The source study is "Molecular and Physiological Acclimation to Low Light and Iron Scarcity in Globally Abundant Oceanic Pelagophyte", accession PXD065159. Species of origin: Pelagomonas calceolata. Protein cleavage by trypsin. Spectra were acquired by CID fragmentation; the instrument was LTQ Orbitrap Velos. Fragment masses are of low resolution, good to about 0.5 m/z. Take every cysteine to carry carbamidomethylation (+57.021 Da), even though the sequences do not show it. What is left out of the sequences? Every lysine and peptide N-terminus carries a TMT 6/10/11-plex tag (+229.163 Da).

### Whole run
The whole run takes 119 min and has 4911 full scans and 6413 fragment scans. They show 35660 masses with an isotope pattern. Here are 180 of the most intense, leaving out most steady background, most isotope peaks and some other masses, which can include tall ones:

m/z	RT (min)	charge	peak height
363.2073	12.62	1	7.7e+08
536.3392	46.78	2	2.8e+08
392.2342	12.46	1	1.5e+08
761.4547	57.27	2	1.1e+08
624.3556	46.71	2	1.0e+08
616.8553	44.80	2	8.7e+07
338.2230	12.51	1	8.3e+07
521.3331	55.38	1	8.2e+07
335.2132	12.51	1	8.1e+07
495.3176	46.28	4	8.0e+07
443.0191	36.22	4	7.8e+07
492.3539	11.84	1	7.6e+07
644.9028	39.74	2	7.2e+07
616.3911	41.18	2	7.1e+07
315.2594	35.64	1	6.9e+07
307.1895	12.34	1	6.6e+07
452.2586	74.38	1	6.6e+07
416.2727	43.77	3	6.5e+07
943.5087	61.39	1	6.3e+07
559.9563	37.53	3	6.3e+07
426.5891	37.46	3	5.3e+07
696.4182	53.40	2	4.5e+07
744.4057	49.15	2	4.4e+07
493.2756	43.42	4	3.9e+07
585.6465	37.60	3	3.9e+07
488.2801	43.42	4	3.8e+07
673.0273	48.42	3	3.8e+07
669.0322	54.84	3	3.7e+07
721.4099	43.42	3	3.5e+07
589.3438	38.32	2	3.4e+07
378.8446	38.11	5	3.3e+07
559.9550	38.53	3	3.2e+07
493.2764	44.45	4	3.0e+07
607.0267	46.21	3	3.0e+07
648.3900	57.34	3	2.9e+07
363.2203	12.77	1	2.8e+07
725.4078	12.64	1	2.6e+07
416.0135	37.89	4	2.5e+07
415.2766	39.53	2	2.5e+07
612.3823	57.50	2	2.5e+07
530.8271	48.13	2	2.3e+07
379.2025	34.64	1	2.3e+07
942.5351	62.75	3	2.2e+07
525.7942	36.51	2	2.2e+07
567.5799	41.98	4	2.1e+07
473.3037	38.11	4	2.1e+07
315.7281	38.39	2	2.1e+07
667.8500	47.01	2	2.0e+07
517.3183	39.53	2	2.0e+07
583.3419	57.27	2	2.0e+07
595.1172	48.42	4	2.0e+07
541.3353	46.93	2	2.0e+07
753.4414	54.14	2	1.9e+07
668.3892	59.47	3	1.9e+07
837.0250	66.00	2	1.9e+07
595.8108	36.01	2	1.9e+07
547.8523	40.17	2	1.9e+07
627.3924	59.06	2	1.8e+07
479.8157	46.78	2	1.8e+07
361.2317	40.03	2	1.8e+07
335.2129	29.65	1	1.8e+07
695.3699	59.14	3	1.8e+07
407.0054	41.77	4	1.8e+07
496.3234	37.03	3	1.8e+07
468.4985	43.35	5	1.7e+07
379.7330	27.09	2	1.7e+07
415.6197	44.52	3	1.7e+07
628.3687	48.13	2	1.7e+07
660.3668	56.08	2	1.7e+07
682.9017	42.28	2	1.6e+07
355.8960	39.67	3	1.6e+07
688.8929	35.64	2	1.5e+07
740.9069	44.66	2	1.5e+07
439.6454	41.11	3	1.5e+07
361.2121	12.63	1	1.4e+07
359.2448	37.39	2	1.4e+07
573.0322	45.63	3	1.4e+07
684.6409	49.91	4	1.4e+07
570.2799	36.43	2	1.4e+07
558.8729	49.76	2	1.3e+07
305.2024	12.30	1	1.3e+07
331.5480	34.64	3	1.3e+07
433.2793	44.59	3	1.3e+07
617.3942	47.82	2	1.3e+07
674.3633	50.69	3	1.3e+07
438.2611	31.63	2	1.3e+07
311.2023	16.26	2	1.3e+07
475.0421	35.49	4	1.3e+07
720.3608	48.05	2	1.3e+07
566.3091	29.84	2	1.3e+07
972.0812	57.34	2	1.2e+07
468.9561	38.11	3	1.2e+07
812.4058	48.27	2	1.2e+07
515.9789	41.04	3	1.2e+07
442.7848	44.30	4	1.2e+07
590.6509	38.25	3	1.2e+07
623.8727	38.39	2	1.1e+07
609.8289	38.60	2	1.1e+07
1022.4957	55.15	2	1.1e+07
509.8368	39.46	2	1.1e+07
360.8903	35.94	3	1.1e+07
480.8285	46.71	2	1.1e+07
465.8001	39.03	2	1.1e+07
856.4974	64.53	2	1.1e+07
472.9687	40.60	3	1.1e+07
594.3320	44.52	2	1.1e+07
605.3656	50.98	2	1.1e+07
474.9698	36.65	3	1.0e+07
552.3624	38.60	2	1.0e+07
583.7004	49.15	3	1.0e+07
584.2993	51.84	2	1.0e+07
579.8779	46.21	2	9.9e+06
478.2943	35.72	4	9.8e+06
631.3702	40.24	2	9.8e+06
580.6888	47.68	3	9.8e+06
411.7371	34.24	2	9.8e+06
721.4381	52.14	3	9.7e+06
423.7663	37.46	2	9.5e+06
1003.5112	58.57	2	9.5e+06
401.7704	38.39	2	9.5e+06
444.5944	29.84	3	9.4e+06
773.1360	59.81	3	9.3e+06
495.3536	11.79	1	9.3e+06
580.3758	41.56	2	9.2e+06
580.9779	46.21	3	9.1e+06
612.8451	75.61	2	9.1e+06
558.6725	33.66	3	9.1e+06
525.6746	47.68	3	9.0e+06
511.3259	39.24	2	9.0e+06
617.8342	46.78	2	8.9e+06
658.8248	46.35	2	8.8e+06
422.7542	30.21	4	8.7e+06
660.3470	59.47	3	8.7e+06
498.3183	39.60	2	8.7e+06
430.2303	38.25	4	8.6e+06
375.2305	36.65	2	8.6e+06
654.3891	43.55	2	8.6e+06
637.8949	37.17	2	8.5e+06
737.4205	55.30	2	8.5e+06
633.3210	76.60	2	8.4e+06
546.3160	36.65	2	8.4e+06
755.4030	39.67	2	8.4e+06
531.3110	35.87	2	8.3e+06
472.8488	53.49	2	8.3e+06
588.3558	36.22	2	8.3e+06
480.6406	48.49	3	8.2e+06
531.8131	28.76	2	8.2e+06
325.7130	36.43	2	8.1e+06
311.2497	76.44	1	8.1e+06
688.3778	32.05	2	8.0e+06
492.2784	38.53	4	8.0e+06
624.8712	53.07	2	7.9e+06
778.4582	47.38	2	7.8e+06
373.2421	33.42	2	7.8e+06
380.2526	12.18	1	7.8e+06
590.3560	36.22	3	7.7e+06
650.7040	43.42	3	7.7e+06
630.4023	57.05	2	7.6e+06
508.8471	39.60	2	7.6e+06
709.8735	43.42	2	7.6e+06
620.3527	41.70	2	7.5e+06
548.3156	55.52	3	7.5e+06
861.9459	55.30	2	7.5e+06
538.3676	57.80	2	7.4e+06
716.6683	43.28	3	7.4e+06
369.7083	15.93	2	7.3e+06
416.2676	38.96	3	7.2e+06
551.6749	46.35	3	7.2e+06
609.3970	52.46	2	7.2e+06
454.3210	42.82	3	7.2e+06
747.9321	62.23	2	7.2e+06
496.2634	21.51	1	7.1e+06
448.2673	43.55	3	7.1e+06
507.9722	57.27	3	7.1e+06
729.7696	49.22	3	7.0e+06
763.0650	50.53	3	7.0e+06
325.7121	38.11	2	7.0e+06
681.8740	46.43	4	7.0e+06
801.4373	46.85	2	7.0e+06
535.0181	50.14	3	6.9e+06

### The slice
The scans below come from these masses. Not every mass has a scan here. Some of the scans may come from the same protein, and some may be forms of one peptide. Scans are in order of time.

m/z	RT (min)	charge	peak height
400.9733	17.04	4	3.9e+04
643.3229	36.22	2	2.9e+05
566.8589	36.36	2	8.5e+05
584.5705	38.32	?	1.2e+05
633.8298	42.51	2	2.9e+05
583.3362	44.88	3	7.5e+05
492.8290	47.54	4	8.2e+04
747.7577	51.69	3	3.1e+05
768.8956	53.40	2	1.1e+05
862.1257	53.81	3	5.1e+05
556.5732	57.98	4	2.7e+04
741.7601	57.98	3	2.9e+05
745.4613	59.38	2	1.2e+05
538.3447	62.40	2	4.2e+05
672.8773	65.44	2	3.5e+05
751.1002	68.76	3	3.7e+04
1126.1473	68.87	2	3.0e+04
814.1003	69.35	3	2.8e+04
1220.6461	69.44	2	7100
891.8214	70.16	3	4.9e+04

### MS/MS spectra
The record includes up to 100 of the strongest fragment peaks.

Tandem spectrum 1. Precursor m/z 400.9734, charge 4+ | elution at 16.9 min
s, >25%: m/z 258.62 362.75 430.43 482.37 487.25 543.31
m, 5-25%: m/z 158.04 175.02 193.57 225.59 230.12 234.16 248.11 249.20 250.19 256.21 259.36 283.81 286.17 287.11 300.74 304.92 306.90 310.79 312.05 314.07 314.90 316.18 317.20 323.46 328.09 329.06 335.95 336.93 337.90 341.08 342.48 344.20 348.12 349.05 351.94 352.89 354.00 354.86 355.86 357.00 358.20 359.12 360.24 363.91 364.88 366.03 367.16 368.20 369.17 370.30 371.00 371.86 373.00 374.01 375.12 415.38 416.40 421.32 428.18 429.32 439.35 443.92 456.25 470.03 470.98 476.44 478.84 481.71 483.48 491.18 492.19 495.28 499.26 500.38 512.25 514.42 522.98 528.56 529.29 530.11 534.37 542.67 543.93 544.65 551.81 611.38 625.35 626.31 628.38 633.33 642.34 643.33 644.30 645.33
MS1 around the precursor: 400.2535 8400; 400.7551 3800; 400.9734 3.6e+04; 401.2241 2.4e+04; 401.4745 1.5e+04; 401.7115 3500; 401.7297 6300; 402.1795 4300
Peptide candidates:
#1 RLESSGPEANRR, 99%
Matched peaks: 175.02 (y1) | 258.62 (y4²⁺) | 358.20 (a1 or b4²⁺) | 371.86 (y6²⁺) | 430.43 (b6²⁺) | 443.92 (y8²⁺) | 482.37 (b2-NH3) | 483.48 (b2-NH3 13C) | 487.25 (y9²⁺) | 499.26 (b2 or y4-NH3) | 543.31 (b8²⁺) | 628.38 (b3) | 645.33 (y5)

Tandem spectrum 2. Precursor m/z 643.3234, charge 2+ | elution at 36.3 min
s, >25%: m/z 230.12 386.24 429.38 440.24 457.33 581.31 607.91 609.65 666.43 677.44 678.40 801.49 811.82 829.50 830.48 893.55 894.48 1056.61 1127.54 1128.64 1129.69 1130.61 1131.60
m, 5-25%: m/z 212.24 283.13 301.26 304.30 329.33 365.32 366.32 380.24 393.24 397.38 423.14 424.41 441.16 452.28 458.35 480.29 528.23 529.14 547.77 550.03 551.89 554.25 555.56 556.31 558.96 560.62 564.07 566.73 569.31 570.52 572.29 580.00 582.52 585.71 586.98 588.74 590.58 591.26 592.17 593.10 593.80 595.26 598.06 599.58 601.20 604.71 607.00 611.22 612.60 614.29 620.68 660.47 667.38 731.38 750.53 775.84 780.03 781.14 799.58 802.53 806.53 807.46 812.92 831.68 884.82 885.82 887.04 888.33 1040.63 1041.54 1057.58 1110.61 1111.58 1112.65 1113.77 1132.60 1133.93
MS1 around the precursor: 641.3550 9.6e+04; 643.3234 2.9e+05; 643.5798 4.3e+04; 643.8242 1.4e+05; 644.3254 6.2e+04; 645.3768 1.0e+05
Peptide candidates:
#1 YSEGYPNAR, 99%
Matched peaks: 365.32 (a1) | 393.24 (b1) | 452.28 (a2) | 457.33 (y4) | 458.35 (y4 13C) | 480.29 (b2) | 581.31 (a3) | 660.47 (y6-NH3) | 666.43 (b4) | 667.38 (b4 13C) | 677.44 (y6) | 678.40 (y6 13C) | 806.53 (y7) | 807.46 (y7 13C) | 829.50 (b5) | 830.48 (b5 13C) | 893.55 (y8) | 894.48 (y8 13C) | 1040.63 (b7) | 1111.58 (b8) | 1112.65 (b8 13C)

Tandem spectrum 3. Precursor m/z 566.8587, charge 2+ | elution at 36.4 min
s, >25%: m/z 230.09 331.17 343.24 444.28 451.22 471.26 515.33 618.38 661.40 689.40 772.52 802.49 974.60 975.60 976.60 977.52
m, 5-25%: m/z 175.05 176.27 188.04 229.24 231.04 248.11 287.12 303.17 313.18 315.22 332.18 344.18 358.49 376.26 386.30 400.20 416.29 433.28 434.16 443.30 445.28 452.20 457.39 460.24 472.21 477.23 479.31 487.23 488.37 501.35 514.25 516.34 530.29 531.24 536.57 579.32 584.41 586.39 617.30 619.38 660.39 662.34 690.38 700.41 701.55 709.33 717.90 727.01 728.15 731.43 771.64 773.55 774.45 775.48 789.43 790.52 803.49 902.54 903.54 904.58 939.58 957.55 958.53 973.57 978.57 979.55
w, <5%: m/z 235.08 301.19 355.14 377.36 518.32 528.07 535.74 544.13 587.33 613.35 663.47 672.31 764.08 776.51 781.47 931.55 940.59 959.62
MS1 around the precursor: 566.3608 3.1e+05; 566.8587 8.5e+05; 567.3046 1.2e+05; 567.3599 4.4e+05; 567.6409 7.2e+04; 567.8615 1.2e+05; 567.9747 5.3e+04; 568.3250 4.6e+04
Peptide candidates:
#1 TLAANGK, 85%
Matched peaks: 303.17 (a1) | 331.17 (b1) | 376.26 (y1) | 377.36 (y1 13C) | 416.29 (a2 or y2-NH3) | 433.28 (y2) | 434.16 (y2 13C) | 444.28 (b2) | 445.28 (b2 13C) | 515.33 (b3) | 516.34 (b3 13C) | 530.29 (y3-NH3) | 586.39 (b4) | 587.33 (b4 13C) | 618.38 (y4) | 619.38 (y4 13C) | 689.40 (y5) | 690.38 (y5 13C) | 700.41 (b5) | 701.55 (b5 13C) | 802.49 (y6) | 803.49 (y6 13C)

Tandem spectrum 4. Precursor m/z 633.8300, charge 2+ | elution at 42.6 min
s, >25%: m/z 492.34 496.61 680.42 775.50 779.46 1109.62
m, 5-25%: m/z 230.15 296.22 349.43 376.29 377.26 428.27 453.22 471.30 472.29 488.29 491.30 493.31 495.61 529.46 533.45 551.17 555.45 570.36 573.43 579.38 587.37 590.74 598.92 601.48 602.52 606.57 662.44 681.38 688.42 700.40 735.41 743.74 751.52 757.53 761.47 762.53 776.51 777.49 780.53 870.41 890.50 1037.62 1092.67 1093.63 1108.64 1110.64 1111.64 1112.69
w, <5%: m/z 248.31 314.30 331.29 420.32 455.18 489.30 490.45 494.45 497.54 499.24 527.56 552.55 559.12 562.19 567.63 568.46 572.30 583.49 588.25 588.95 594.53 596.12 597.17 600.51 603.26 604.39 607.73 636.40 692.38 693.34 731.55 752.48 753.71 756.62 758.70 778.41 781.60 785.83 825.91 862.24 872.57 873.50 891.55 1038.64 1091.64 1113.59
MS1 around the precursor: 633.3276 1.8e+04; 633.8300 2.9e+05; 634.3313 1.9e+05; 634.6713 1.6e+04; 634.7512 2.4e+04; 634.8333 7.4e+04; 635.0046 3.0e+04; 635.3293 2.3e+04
Peptide candidates:
#1 FDSTVPSER, 99%
Matched peaks: 377.26 (b1) | 471.30 (y4-NH3) | 472.29 (y4-NH3 13C) | 488.29 (y4) | 489.30 (y4 13C) | 492.34 (b2) | 493.31 (b2 13C) | 570.36 (y5-NH3) | 579.38 (b3) | 587.37 (y5) | 588.25 (y5 13C) | 662.44 (b4-H2O) | 680.42 (b4) | 681.38 (b4 13C) | 688.42 (y6) | 751.52 (a5) | 757.53 (y7-H2O) | 761.47 (b5-H2O) | 762.53 (b5-H2O 13C) | 775.50 (y7) | 776.51 (y7 13C) | 779.46 (b5) | 780.53 (b5 13C) | 872.57 (y8-H2O) | 890.50 (y8) | 891.55 (y8 13C) | 1092.67 (b8) | 1093.63 (b8 13C)

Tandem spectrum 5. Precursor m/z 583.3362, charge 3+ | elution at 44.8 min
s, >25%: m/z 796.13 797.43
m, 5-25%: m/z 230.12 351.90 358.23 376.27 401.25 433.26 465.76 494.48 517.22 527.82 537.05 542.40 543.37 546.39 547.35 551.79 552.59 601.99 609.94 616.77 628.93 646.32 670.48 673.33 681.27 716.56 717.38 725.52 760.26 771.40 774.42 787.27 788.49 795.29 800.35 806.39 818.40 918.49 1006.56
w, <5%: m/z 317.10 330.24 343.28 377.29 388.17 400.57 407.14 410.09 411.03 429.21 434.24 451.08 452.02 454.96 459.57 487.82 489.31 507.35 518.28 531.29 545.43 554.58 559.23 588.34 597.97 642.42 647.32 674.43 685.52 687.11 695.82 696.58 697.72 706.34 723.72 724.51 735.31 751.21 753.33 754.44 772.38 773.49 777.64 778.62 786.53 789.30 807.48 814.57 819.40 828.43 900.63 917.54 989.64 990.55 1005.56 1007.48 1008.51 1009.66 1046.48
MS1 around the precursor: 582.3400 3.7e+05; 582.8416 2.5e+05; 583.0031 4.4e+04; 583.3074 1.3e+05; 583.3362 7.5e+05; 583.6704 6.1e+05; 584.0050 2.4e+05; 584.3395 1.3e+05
Peptide candidates:
#1 SAEEATVERLGK, 99%
Matched peaks: 351.90 (y4²⁺) | 376.27 (y1) | 388.17 (b2) | 433.26 (y2) | 434.24 (y2 13C) | 489.31 (a3) | 517.22 (b3) | 518.28 (b3 13C) | 546.39 (y3) | 547.35 (y3 13C) | 551.79 (y8²⁺) | 601.99 (b9²⁺) | 616.77 (y9²⁺) | 646.32 (b4) | 647.32 (b4 13C) | 717.38 (b5) | 818.40 (b6) | 819.40 (b6 13C) | 917.54 (b7) | 1046.48 (b8)

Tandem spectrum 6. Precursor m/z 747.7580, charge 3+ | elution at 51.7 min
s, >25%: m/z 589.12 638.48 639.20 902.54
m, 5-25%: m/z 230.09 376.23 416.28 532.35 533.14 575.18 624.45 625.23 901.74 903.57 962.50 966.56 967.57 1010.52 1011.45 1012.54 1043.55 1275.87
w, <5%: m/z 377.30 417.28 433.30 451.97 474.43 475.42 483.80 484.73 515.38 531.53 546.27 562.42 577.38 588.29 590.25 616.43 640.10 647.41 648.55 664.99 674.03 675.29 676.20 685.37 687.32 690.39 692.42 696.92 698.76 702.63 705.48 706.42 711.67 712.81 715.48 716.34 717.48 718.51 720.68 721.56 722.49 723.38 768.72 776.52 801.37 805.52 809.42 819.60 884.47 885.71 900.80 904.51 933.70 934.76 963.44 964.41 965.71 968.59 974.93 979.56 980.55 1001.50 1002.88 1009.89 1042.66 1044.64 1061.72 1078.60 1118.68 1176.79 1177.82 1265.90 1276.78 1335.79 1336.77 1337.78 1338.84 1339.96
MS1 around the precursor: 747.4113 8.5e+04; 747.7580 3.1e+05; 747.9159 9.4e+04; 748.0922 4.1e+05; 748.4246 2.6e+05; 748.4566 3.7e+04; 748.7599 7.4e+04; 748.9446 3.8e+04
Peptide candidates:
#1 FAEEKLVPM[Oxidation]CSVK, 98%
Matched peaks: 376.23 (y1) | 475.42 (y2) | 483.80 (y6²⁺) | 532.35 (b5²⁺) | 562.42 (y3) | 577.38 (b3) | 589.12 (b6²⁺) | 638.48 (b7²⁺) | 706.42 (b4) | 722.49 (y4) | 723.38 (y4 13C) | 966.56 (y6) | 967.57 (y6 13C) | 1176.79 (b6) | 1177.82 (b6 13C) | 1275.87 (b7) | 1276.78 (b7 13C)

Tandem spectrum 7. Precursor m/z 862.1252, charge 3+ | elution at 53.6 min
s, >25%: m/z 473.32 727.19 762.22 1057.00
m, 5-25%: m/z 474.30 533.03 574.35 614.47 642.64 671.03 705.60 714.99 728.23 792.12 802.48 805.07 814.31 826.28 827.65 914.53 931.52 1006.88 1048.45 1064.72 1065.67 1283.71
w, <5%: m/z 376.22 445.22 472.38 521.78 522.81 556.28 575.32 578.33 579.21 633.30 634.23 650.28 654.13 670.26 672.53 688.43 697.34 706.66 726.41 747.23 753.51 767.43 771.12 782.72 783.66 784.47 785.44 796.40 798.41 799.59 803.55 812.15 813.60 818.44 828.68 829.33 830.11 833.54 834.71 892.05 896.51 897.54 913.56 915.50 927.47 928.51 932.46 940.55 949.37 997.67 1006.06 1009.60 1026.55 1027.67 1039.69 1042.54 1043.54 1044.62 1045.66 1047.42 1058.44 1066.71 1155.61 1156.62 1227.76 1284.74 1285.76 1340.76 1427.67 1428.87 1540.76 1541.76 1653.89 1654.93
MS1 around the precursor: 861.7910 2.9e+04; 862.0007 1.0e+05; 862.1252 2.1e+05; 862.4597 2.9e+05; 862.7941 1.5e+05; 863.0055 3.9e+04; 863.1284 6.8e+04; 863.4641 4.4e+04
Peptide candidates:
#1 SQPNAAEDLQGSLIENNTPK, 99%
Matched peaks: 376.22 (y1) | 445.22 (b2) | 473.32 (y2) | 474.30 (y2 13C) | 556.28 (y3-H2O) | 574.35 (y3) | 575.32 (y3 13C) | 671.03 (b11²⁺) | 688.43 (y4) | 705.60 (b12-H2O²⁺) | 762.22 (b13-H2O²⁺) | 784.47 (y5-H2O) | 798.41 (b6) | 802.48 (y5) | 803.55 (y5 13C) | 818.44 (b14-H2O²⁺) | 827.65 (b14²⁺) | 913.56 (y6-H2O) | 914.53 (y6-NH3) | 915.50 (y6-NH3 13C) | 927.47 (b7) | 928.51 (b7 13C) | 931.52 (y6) | 932.46 (y6 13C) | 1006.06 (b17²⁺) | 1026.55 (y7-H2O) | 1042.54 (b8) | 1043.54 (b8 13C) | 1044.62 (y7) | 1045.66 (y7 13C) | 1057.00 (b18²⁺) | 1155.61 (b9) | 1427.67 (b12) | 1428.87 (b12 13C) | 1540.76 (b13) | 1541.76 (b13 13C) | 1653.89 (b14) | 1654.93 (b14 13C)

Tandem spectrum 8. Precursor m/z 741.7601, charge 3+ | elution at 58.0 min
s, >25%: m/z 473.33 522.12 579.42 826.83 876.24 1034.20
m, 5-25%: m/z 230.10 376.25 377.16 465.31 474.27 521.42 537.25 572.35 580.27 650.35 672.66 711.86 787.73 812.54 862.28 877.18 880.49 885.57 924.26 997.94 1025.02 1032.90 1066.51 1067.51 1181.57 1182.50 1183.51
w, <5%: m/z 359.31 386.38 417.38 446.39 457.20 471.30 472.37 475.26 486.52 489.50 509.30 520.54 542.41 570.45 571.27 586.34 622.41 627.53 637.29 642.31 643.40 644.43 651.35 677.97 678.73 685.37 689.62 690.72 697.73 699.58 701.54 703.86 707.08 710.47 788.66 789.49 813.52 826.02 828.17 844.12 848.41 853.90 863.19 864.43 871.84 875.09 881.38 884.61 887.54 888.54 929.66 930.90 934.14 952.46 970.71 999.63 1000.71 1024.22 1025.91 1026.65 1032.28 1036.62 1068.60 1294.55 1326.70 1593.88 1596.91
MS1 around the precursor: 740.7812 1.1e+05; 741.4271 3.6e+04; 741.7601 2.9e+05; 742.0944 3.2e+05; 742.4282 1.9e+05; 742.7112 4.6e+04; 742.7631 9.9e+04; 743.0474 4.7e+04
Peptide candidates:
#1 FCITEADDLKVPK, 99%
Matched peaks: 376.25 (y1) | 473.33 (y2) | 474.27 (y2 13C) | 509.30 (a2) | 522.12 (y5²⁺) | 537.25 (b2) | 572.35 (y3) | 579.42 (y6²⁺) | 622.41 (a3) | 650.35 (b3) | 651.35 (b3 13C) | 672.66 (y8²⁺) | 787.73 (y10²⁺) | 826.83 (b10²⁺) | 844.12 (y11²⁺) | 862.28 (b5-H2O) | 863.19 (b5-H2O 13C) | 876.24 (b11²⁺) | 880.49 (b5) | 881.38 (b5 13C) | 924.26 (y12²⁺) | 929.66 (y4) | 1066.51 (b7) | 1067.51 (b7 13C) | 1181.57 (b8) | 1182.50 (b8 13C) | 1294.55 (b9)

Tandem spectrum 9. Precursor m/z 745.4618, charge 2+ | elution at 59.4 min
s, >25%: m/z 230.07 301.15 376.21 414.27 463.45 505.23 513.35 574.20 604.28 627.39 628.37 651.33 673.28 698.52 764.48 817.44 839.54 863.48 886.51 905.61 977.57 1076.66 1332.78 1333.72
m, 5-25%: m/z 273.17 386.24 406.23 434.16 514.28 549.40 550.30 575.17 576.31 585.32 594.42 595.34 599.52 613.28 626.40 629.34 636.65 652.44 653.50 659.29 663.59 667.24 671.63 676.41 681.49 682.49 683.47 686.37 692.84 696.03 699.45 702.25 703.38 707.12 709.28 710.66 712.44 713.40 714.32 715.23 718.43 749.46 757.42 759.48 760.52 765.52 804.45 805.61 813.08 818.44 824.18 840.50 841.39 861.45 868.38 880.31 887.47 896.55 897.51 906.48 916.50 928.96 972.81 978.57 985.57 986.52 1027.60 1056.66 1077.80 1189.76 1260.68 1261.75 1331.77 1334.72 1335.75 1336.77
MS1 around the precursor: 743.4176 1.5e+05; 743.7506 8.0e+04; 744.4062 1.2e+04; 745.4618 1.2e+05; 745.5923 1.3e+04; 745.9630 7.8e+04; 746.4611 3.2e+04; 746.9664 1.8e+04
Peptide candidates:
#1 AIVNVIGMSK, 99%
Matched peaks: 273.17 (a1) | 301.15 (b1) | 376.21 (y1) | 386.24 (a2) | 414.27 (b2) | 463.45 (y2) | 513.35 (b3) | 514.28 (b3 13C) | 576.31 (y3-H2O) | 594.42 (y3) | 627.39 (b4) | 628.37 (b4 13C) | 651.33 (y4) | 652.44 (y4 13C) | 764.48 (y5) | 765.52 (y5 13C) | 839.54 (b6) | 840.50 (b6 13C) | 863.48 (y6) | 896.55 (b7) | 977.57 (y7) | 978.57 (y7 13C) | 1027.60 (b8) | 1076.66 (y8) | 1077.80 (y8 13C) | 1189.76 (y9)

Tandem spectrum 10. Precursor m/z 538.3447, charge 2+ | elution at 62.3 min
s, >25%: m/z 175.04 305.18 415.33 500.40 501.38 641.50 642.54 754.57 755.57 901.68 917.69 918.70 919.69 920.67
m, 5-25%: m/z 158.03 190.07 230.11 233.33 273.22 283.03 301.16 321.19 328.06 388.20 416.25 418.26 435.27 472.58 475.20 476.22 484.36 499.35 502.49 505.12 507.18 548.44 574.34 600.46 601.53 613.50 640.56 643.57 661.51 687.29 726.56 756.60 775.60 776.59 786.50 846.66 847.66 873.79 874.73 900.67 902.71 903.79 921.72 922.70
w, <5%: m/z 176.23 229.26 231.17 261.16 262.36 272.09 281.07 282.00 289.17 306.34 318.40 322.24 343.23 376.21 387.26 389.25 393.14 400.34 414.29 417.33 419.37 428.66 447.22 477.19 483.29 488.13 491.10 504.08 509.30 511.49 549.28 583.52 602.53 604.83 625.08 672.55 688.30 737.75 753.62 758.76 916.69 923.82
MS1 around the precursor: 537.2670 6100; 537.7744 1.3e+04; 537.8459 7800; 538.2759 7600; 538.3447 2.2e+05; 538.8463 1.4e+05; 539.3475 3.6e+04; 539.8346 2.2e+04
Peptide candidates:
#1 ANLLLFR, 99%
Matched peaks: 175.04 (y1) | 273.22 (a1) | 301.16 (b1) | 305.18 (y2-NH3) | 387.26 (a2) | 415.33 (b2) | 416.25 (b2 13C) | 418.26 (y3-NH3) | 419.37 (y3-NH3 13C) | 435.27 (y3) | 500.40 (a3) | 548.44 (y4) | 549.28 (y4 13C) | 613.50 (a4) | 641.50 (b4) | 642.54 (b4 13C) | 661.51 (y5) | 754.57 (b5) | 755.57 (b5 13C) | 775.60 (y6) | 776.59 (y6 13C) | 901.68 (b6) | 902.71 (b6 13C)

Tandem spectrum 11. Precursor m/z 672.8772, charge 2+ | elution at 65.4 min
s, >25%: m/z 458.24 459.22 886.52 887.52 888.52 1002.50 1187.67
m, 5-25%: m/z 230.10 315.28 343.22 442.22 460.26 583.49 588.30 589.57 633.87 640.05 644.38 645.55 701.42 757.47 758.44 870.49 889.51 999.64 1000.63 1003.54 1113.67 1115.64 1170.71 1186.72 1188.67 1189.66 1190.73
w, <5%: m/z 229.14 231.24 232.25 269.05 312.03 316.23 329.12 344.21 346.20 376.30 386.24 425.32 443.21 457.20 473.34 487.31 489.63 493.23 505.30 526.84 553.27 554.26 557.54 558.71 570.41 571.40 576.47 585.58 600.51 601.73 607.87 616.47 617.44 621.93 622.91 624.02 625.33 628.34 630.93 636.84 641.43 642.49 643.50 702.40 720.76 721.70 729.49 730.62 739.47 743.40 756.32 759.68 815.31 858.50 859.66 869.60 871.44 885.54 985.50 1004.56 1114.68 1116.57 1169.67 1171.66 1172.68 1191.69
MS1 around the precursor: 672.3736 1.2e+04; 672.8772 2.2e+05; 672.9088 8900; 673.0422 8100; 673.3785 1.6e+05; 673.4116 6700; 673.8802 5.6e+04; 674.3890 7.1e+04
Peptide candidates:
#1 IDWLELNGR, 99%
Matched peaks: 230.10 (y4²⁺) | 315.28 (a1) | 343.22 (b1) | 346.20 (y3) | 442.22 (y4-NH3) | 458.24 (b2) | 571.40 (y5-NH3) | 588.30 (y5) | 616.47 (a3) | 644.38 (b3) | 645.55 (b3 13C) | 701.42 (y6) | 702.40 (y6 13C) | 729.49 (a4) | 739.47 (b4-H2O) | 757.47 (b4) | 758.44 (b4 13C) | 858.50 (a5) | 870.49 (y7-NH3) | 871.44 (y7-NH3 13C) | 886.52 (b5) | 887.52 (y7) | 888.52 (y7 13C) | 985.50 (y8-NH3) | 999.64 (b6) | 1000.63 (b6 13C) | 1002.50 (y8) | 1003.54 (y8 13C) | 1113.67 (b7) | 1170.71 (b8) | 1171.66 (b8 13C)

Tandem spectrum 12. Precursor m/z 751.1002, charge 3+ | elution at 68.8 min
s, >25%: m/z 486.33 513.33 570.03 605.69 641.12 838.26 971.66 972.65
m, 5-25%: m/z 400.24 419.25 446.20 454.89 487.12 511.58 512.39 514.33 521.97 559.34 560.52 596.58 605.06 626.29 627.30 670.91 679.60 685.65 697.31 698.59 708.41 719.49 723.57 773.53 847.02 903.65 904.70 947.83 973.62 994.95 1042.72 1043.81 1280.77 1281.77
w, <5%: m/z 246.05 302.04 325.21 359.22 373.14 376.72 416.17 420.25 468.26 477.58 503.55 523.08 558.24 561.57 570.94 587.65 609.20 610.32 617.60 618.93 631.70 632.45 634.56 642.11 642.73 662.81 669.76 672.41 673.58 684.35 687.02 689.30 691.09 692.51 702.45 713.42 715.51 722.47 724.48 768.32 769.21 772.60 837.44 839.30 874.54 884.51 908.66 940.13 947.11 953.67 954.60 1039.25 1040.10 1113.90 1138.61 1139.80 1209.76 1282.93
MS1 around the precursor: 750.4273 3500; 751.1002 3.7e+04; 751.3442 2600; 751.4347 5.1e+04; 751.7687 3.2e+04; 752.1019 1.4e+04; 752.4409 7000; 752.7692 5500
Peptide candidates:
#1 AVLPLNADDAAPTTIISLAR, 99%
Matched peaks: 359.22 (y3) | 400.24 (b2) | 446.20 (y4) | 454.89 (b7²⁺) | 486.33 (y9²⁺) | 512.39 (b8²⁺) | 513.33 (b3) | 514.33 (b3 13C) | 521.97 (y10²⁺) | 559.34 (y5) | 570.03 (b9²⁺) | 596.58 (b10-H2O²⁺) | 605.69 (b10²⁺) | 641.12 (b11²⁺) | 723.57 (b5) | 724.48 (b5 13C) | 773.53 (y7) | 838.26 (b15-H2O²⁺) | 847.02 (b15²⁺) | 874.54 (y8) | 903.65 (b16²⁺) | 908.66 (b7) | 947.11 (b17²⁺) | 953.67 (y9-H2O) | 971.66 (y9) | 972.65 (y9 13C) | 1042.72 (y10) | 1043.81 (y10 13C) | 1138.61 (b9) | 1139.80 (b9 13C) | 1209.76 (b10) | 1280.77 (b11) | 1281.77 (b11 13C)

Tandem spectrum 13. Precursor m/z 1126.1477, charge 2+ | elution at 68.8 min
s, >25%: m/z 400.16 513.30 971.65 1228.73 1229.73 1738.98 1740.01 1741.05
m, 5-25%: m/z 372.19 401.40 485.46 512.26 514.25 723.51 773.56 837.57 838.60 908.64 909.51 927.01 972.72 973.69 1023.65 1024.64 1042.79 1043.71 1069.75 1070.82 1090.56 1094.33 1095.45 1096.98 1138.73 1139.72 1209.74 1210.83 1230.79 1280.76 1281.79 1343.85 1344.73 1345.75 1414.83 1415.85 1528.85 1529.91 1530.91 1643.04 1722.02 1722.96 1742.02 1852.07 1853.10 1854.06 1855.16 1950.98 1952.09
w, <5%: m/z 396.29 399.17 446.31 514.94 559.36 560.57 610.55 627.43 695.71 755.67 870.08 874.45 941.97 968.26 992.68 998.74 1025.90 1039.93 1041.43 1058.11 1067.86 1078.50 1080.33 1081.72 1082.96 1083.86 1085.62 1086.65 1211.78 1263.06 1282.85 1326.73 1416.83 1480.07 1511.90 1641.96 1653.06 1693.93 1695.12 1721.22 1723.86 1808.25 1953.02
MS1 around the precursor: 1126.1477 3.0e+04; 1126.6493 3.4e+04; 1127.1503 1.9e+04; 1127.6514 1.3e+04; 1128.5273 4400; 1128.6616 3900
The same neutral mass as scan 12, at another charge and at about the same time. Recurring here: scan 12's b10, b11, y4, y5, y7, y8, y9 and y10.
Peptide candidates:
#1 AVLPLNADDAAPTTIISLAR, 99%
Matched peaks: 400.16 (b2) | 446.31 (y4) | 485.46 (a3) | 513.30 (b3) | 514.25 (b3 13C) | 559.36 (y5) | 610.55 (b4) | 723.51 (b5) | 773.56 (y7) | 837.57 (b6) | 838.60 (b6 13C) | 870.08 (y17²⁺) | 874.45 (y8) | 908.64 (b7) | 971.65 (y9) | 972.72 (y9 13C) | 1023.65 (b8) | 1042.79 (y10) | 1043.71 (y10 13C) | 1138.73 (b9) | 1139.72 (b9 13C) | 1209.74 (b10) | 1210.83 (b10 13C) | 1228.73 (y12) | 1229.73 (y12 13C) | 1280.76 (b11) | 1281.79 (b11 13C) | 1326.73 (y13-NH3) | 1343.85 (y13) | 1344.73 (y13 13C) | 1414.83 (y14) | 1415.85 (y14 13C) | 1511.90 (y15-NH3) | 1528.85 (y15) | 1529.91 (y15 13C) | 1641.96 (y16) | 1722.02 (y17-NH3) | 1722.96 (y17-NH3 13C) | 1738.98 (y17) | 1740.01 (y17 13C) | 1852.07 (y18)

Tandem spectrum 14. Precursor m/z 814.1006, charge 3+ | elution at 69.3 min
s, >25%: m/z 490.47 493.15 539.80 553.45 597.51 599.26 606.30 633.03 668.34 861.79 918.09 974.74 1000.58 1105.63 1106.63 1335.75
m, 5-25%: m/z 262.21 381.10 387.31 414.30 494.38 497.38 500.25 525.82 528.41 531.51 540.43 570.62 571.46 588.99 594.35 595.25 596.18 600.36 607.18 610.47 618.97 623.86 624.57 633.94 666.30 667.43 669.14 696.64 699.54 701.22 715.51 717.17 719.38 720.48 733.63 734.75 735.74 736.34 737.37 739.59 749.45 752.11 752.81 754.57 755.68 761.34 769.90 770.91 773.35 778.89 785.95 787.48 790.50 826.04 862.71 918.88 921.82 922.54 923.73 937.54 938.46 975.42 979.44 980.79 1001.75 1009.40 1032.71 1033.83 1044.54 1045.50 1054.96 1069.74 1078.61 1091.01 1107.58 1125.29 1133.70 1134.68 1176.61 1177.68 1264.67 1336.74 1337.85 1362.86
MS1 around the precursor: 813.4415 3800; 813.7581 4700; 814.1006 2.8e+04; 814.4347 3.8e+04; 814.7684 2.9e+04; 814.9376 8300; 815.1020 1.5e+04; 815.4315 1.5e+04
Peptide candidates:
#1 ALNAPPEGVDAAPAFALLCASR, 99%
Matched peaks: 262.21 (y2) | 414.30 (b2) | 490.47 (b8²⁺) | 493.15 (y4) | 500.25 (a3) | 528.41 (b3) | 539.80 (b9²⁺) | 553.45 (y10²⁺) | 588.99 (y11²⁺) | 597.51 (b10²⁺) | 599.26 (b4) | 600.36 (b4 13C) | 606.30 (y5) | 607.18 (y5 13C) | 623.86 (b11-H2O²⁺) | 633.03 (b11²⁺) | 668.34 (b12²⁺) | 717.17 (b13²⁺) | 719.38 (y6) | 720.48 (y6 13C) | 773.35 (y7-NH3) | 790.50 (y7) | 826.04 (b15²⁺) | 861.79 (b16²⁺) | 918.09 (b17²⁺) | 922.54 (b7) | 923.73 (b7 13C) | 937.54 (y8) | 974.74 (b18²⁺) | 979.44 (b8) | 1045.50 (b19-H2O²⁺) | 1078.61 (b9) | 1105.63 (y10) | 1106.63 (y10 13C) | 1133.70 (b21²⁺) | 1176.61 (y11) | 1177.68 (y11 13C) | 1264.67 (b11) | 1335.75 (b12) | 1336.74 (b12 13C)

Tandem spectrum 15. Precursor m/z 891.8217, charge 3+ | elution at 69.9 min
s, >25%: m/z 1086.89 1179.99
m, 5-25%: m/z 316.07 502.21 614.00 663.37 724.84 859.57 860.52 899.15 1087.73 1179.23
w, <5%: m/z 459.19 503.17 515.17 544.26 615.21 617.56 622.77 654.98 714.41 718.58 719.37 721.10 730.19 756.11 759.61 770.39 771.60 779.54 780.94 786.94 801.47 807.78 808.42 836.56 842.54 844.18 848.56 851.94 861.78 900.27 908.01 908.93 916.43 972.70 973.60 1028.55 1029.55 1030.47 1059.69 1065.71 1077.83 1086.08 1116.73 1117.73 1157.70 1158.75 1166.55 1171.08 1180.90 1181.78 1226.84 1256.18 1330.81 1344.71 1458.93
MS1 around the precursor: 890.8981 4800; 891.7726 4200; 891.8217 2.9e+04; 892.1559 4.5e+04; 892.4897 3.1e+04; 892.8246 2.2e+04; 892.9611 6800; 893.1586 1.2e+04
Peptide candidates:
#1 QTPSASDLQSVDVGSLKWPSL, 99%
Matched peaks: 316.07 (y3) | 502.21 (y4) | 503.17 (y4 13C) | 614.00 (b10-H2O²⁺) | 622.77 (b10²⁺) | 663.37 (b11-H2O²⁺) | 714.41 (b5) | 721.10 (b12-H2O²⁺) | 779.54 (b13²⁺) | 801.47 (b6) | 859.57 (y5) | 860.52 (y5 13C) | 899.15 (b16-H2O²⁺) | 908.01 (b16²⁺) | 916.43 (b7) | 972.70 (y6) | 973.60 (y6 13C) | 1029.55 (b8) | 1030.47 (b8 13C) | 1086.89 (b17²⁺) | 1116.73 (y8) | 1117.73 (y8 13C) | 1157.70 (b9) | 1158.75 (b9 13C) | 1179.99 (b18²⁺) | 1330.81 (y10)

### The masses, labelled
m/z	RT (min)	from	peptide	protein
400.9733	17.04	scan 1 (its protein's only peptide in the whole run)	RLESSGPEANRR	RNA helicase (A0A7S4A0F2) (rests on one peptide)
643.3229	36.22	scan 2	YSEGYPNAR	Serine hydroxymethyltransferase (A0A8J2WI69)
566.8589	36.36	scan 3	TLAANGK	-
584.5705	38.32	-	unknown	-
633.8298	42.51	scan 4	FDSTVPSER	Intraflagellar transport protein 172 homolog (A0A8J2SIY0)
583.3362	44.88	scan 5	SAEEATVERLGK	fructose-bisphosphate aldolase (A0A8J2X0B5)
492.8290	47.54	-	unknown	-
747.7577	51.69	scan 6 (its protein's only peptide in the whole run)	FAEEKLVPM[Oxidation]CSVK	Thioredoxin domain-containing protein (A0A8J2SHJ8) (rests on one peptide)
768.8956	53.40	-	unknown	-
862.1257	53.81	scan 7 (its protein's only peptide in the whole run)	SQPNAAEDLQGSLIENNTPK	Proline iminopeptidase (A0A8J2WY68) (rests on one peptide)
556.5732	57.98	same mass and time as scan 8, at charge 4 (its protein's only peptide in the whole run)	FCITEADDLKVPK	Uncharacterized protein (A0A8J2WRF9) (rests on one peptide)
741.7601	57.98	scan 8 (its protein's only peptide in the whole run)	FCITEADDLKVPK	Uncharacterized protein (A0A8J2WRF9) (rests on one peptide)
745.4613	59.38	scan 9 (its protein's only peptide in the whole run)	AIVNVIGMSK	TOG domain-containing protein (A0A7S3ZMT2) (rests on one peptide)
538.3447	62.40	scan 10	ANLLLFR	Intraflagellar transport protein 172 homolog (A0A8J2SIY0)
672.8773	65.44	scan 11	IDWLELNGR	Intraflagellar transport protein 172 homolog (A0A8J2SIY0)
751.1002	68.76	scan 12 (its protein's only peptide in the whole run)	AVLPLNADDAAPTTIISLAR	EF-hand domain-containing protein (A0A8J2SKQ1) (rests on one peptide)
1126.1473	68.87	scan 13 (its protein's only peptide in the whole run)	AVLPLNADDAAPTTIISLAR	EF-hand domain-containing protein (A0A8J2SKQ1) (rests on one peptide)
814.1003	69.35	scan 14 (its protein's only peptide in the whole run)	ALNAPPEGVDAAPAFALLCASR	RSE1/DDB1/CPSF1 C-terminal domain-containing protein (A0A8J2SHN4) (rests on one peptide)
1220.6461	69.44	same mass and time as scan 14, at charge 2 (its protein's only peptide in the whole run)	ALNAPPEGVDAAPAFALLCASR	RSE1/DDB1/CPSF1 C-terminal domain-containing protein (A0A8J2SHN4) (rests on one peptide)
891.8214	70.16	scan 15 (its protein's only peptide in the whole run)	QTPSASDLQSVDVGSLKWPSL	Uncharacterized protein (A0A8J2WVZ0) (rests on one peptide)

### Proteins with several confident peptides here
- Scans 4, 10 and 11: 3 peptides of Intraflagellar transport protein 172 homolog (PECAL_2P19090, A0A8J2SIY0). These scans cover residues 241-249 and 518-533 of its 1767 residues.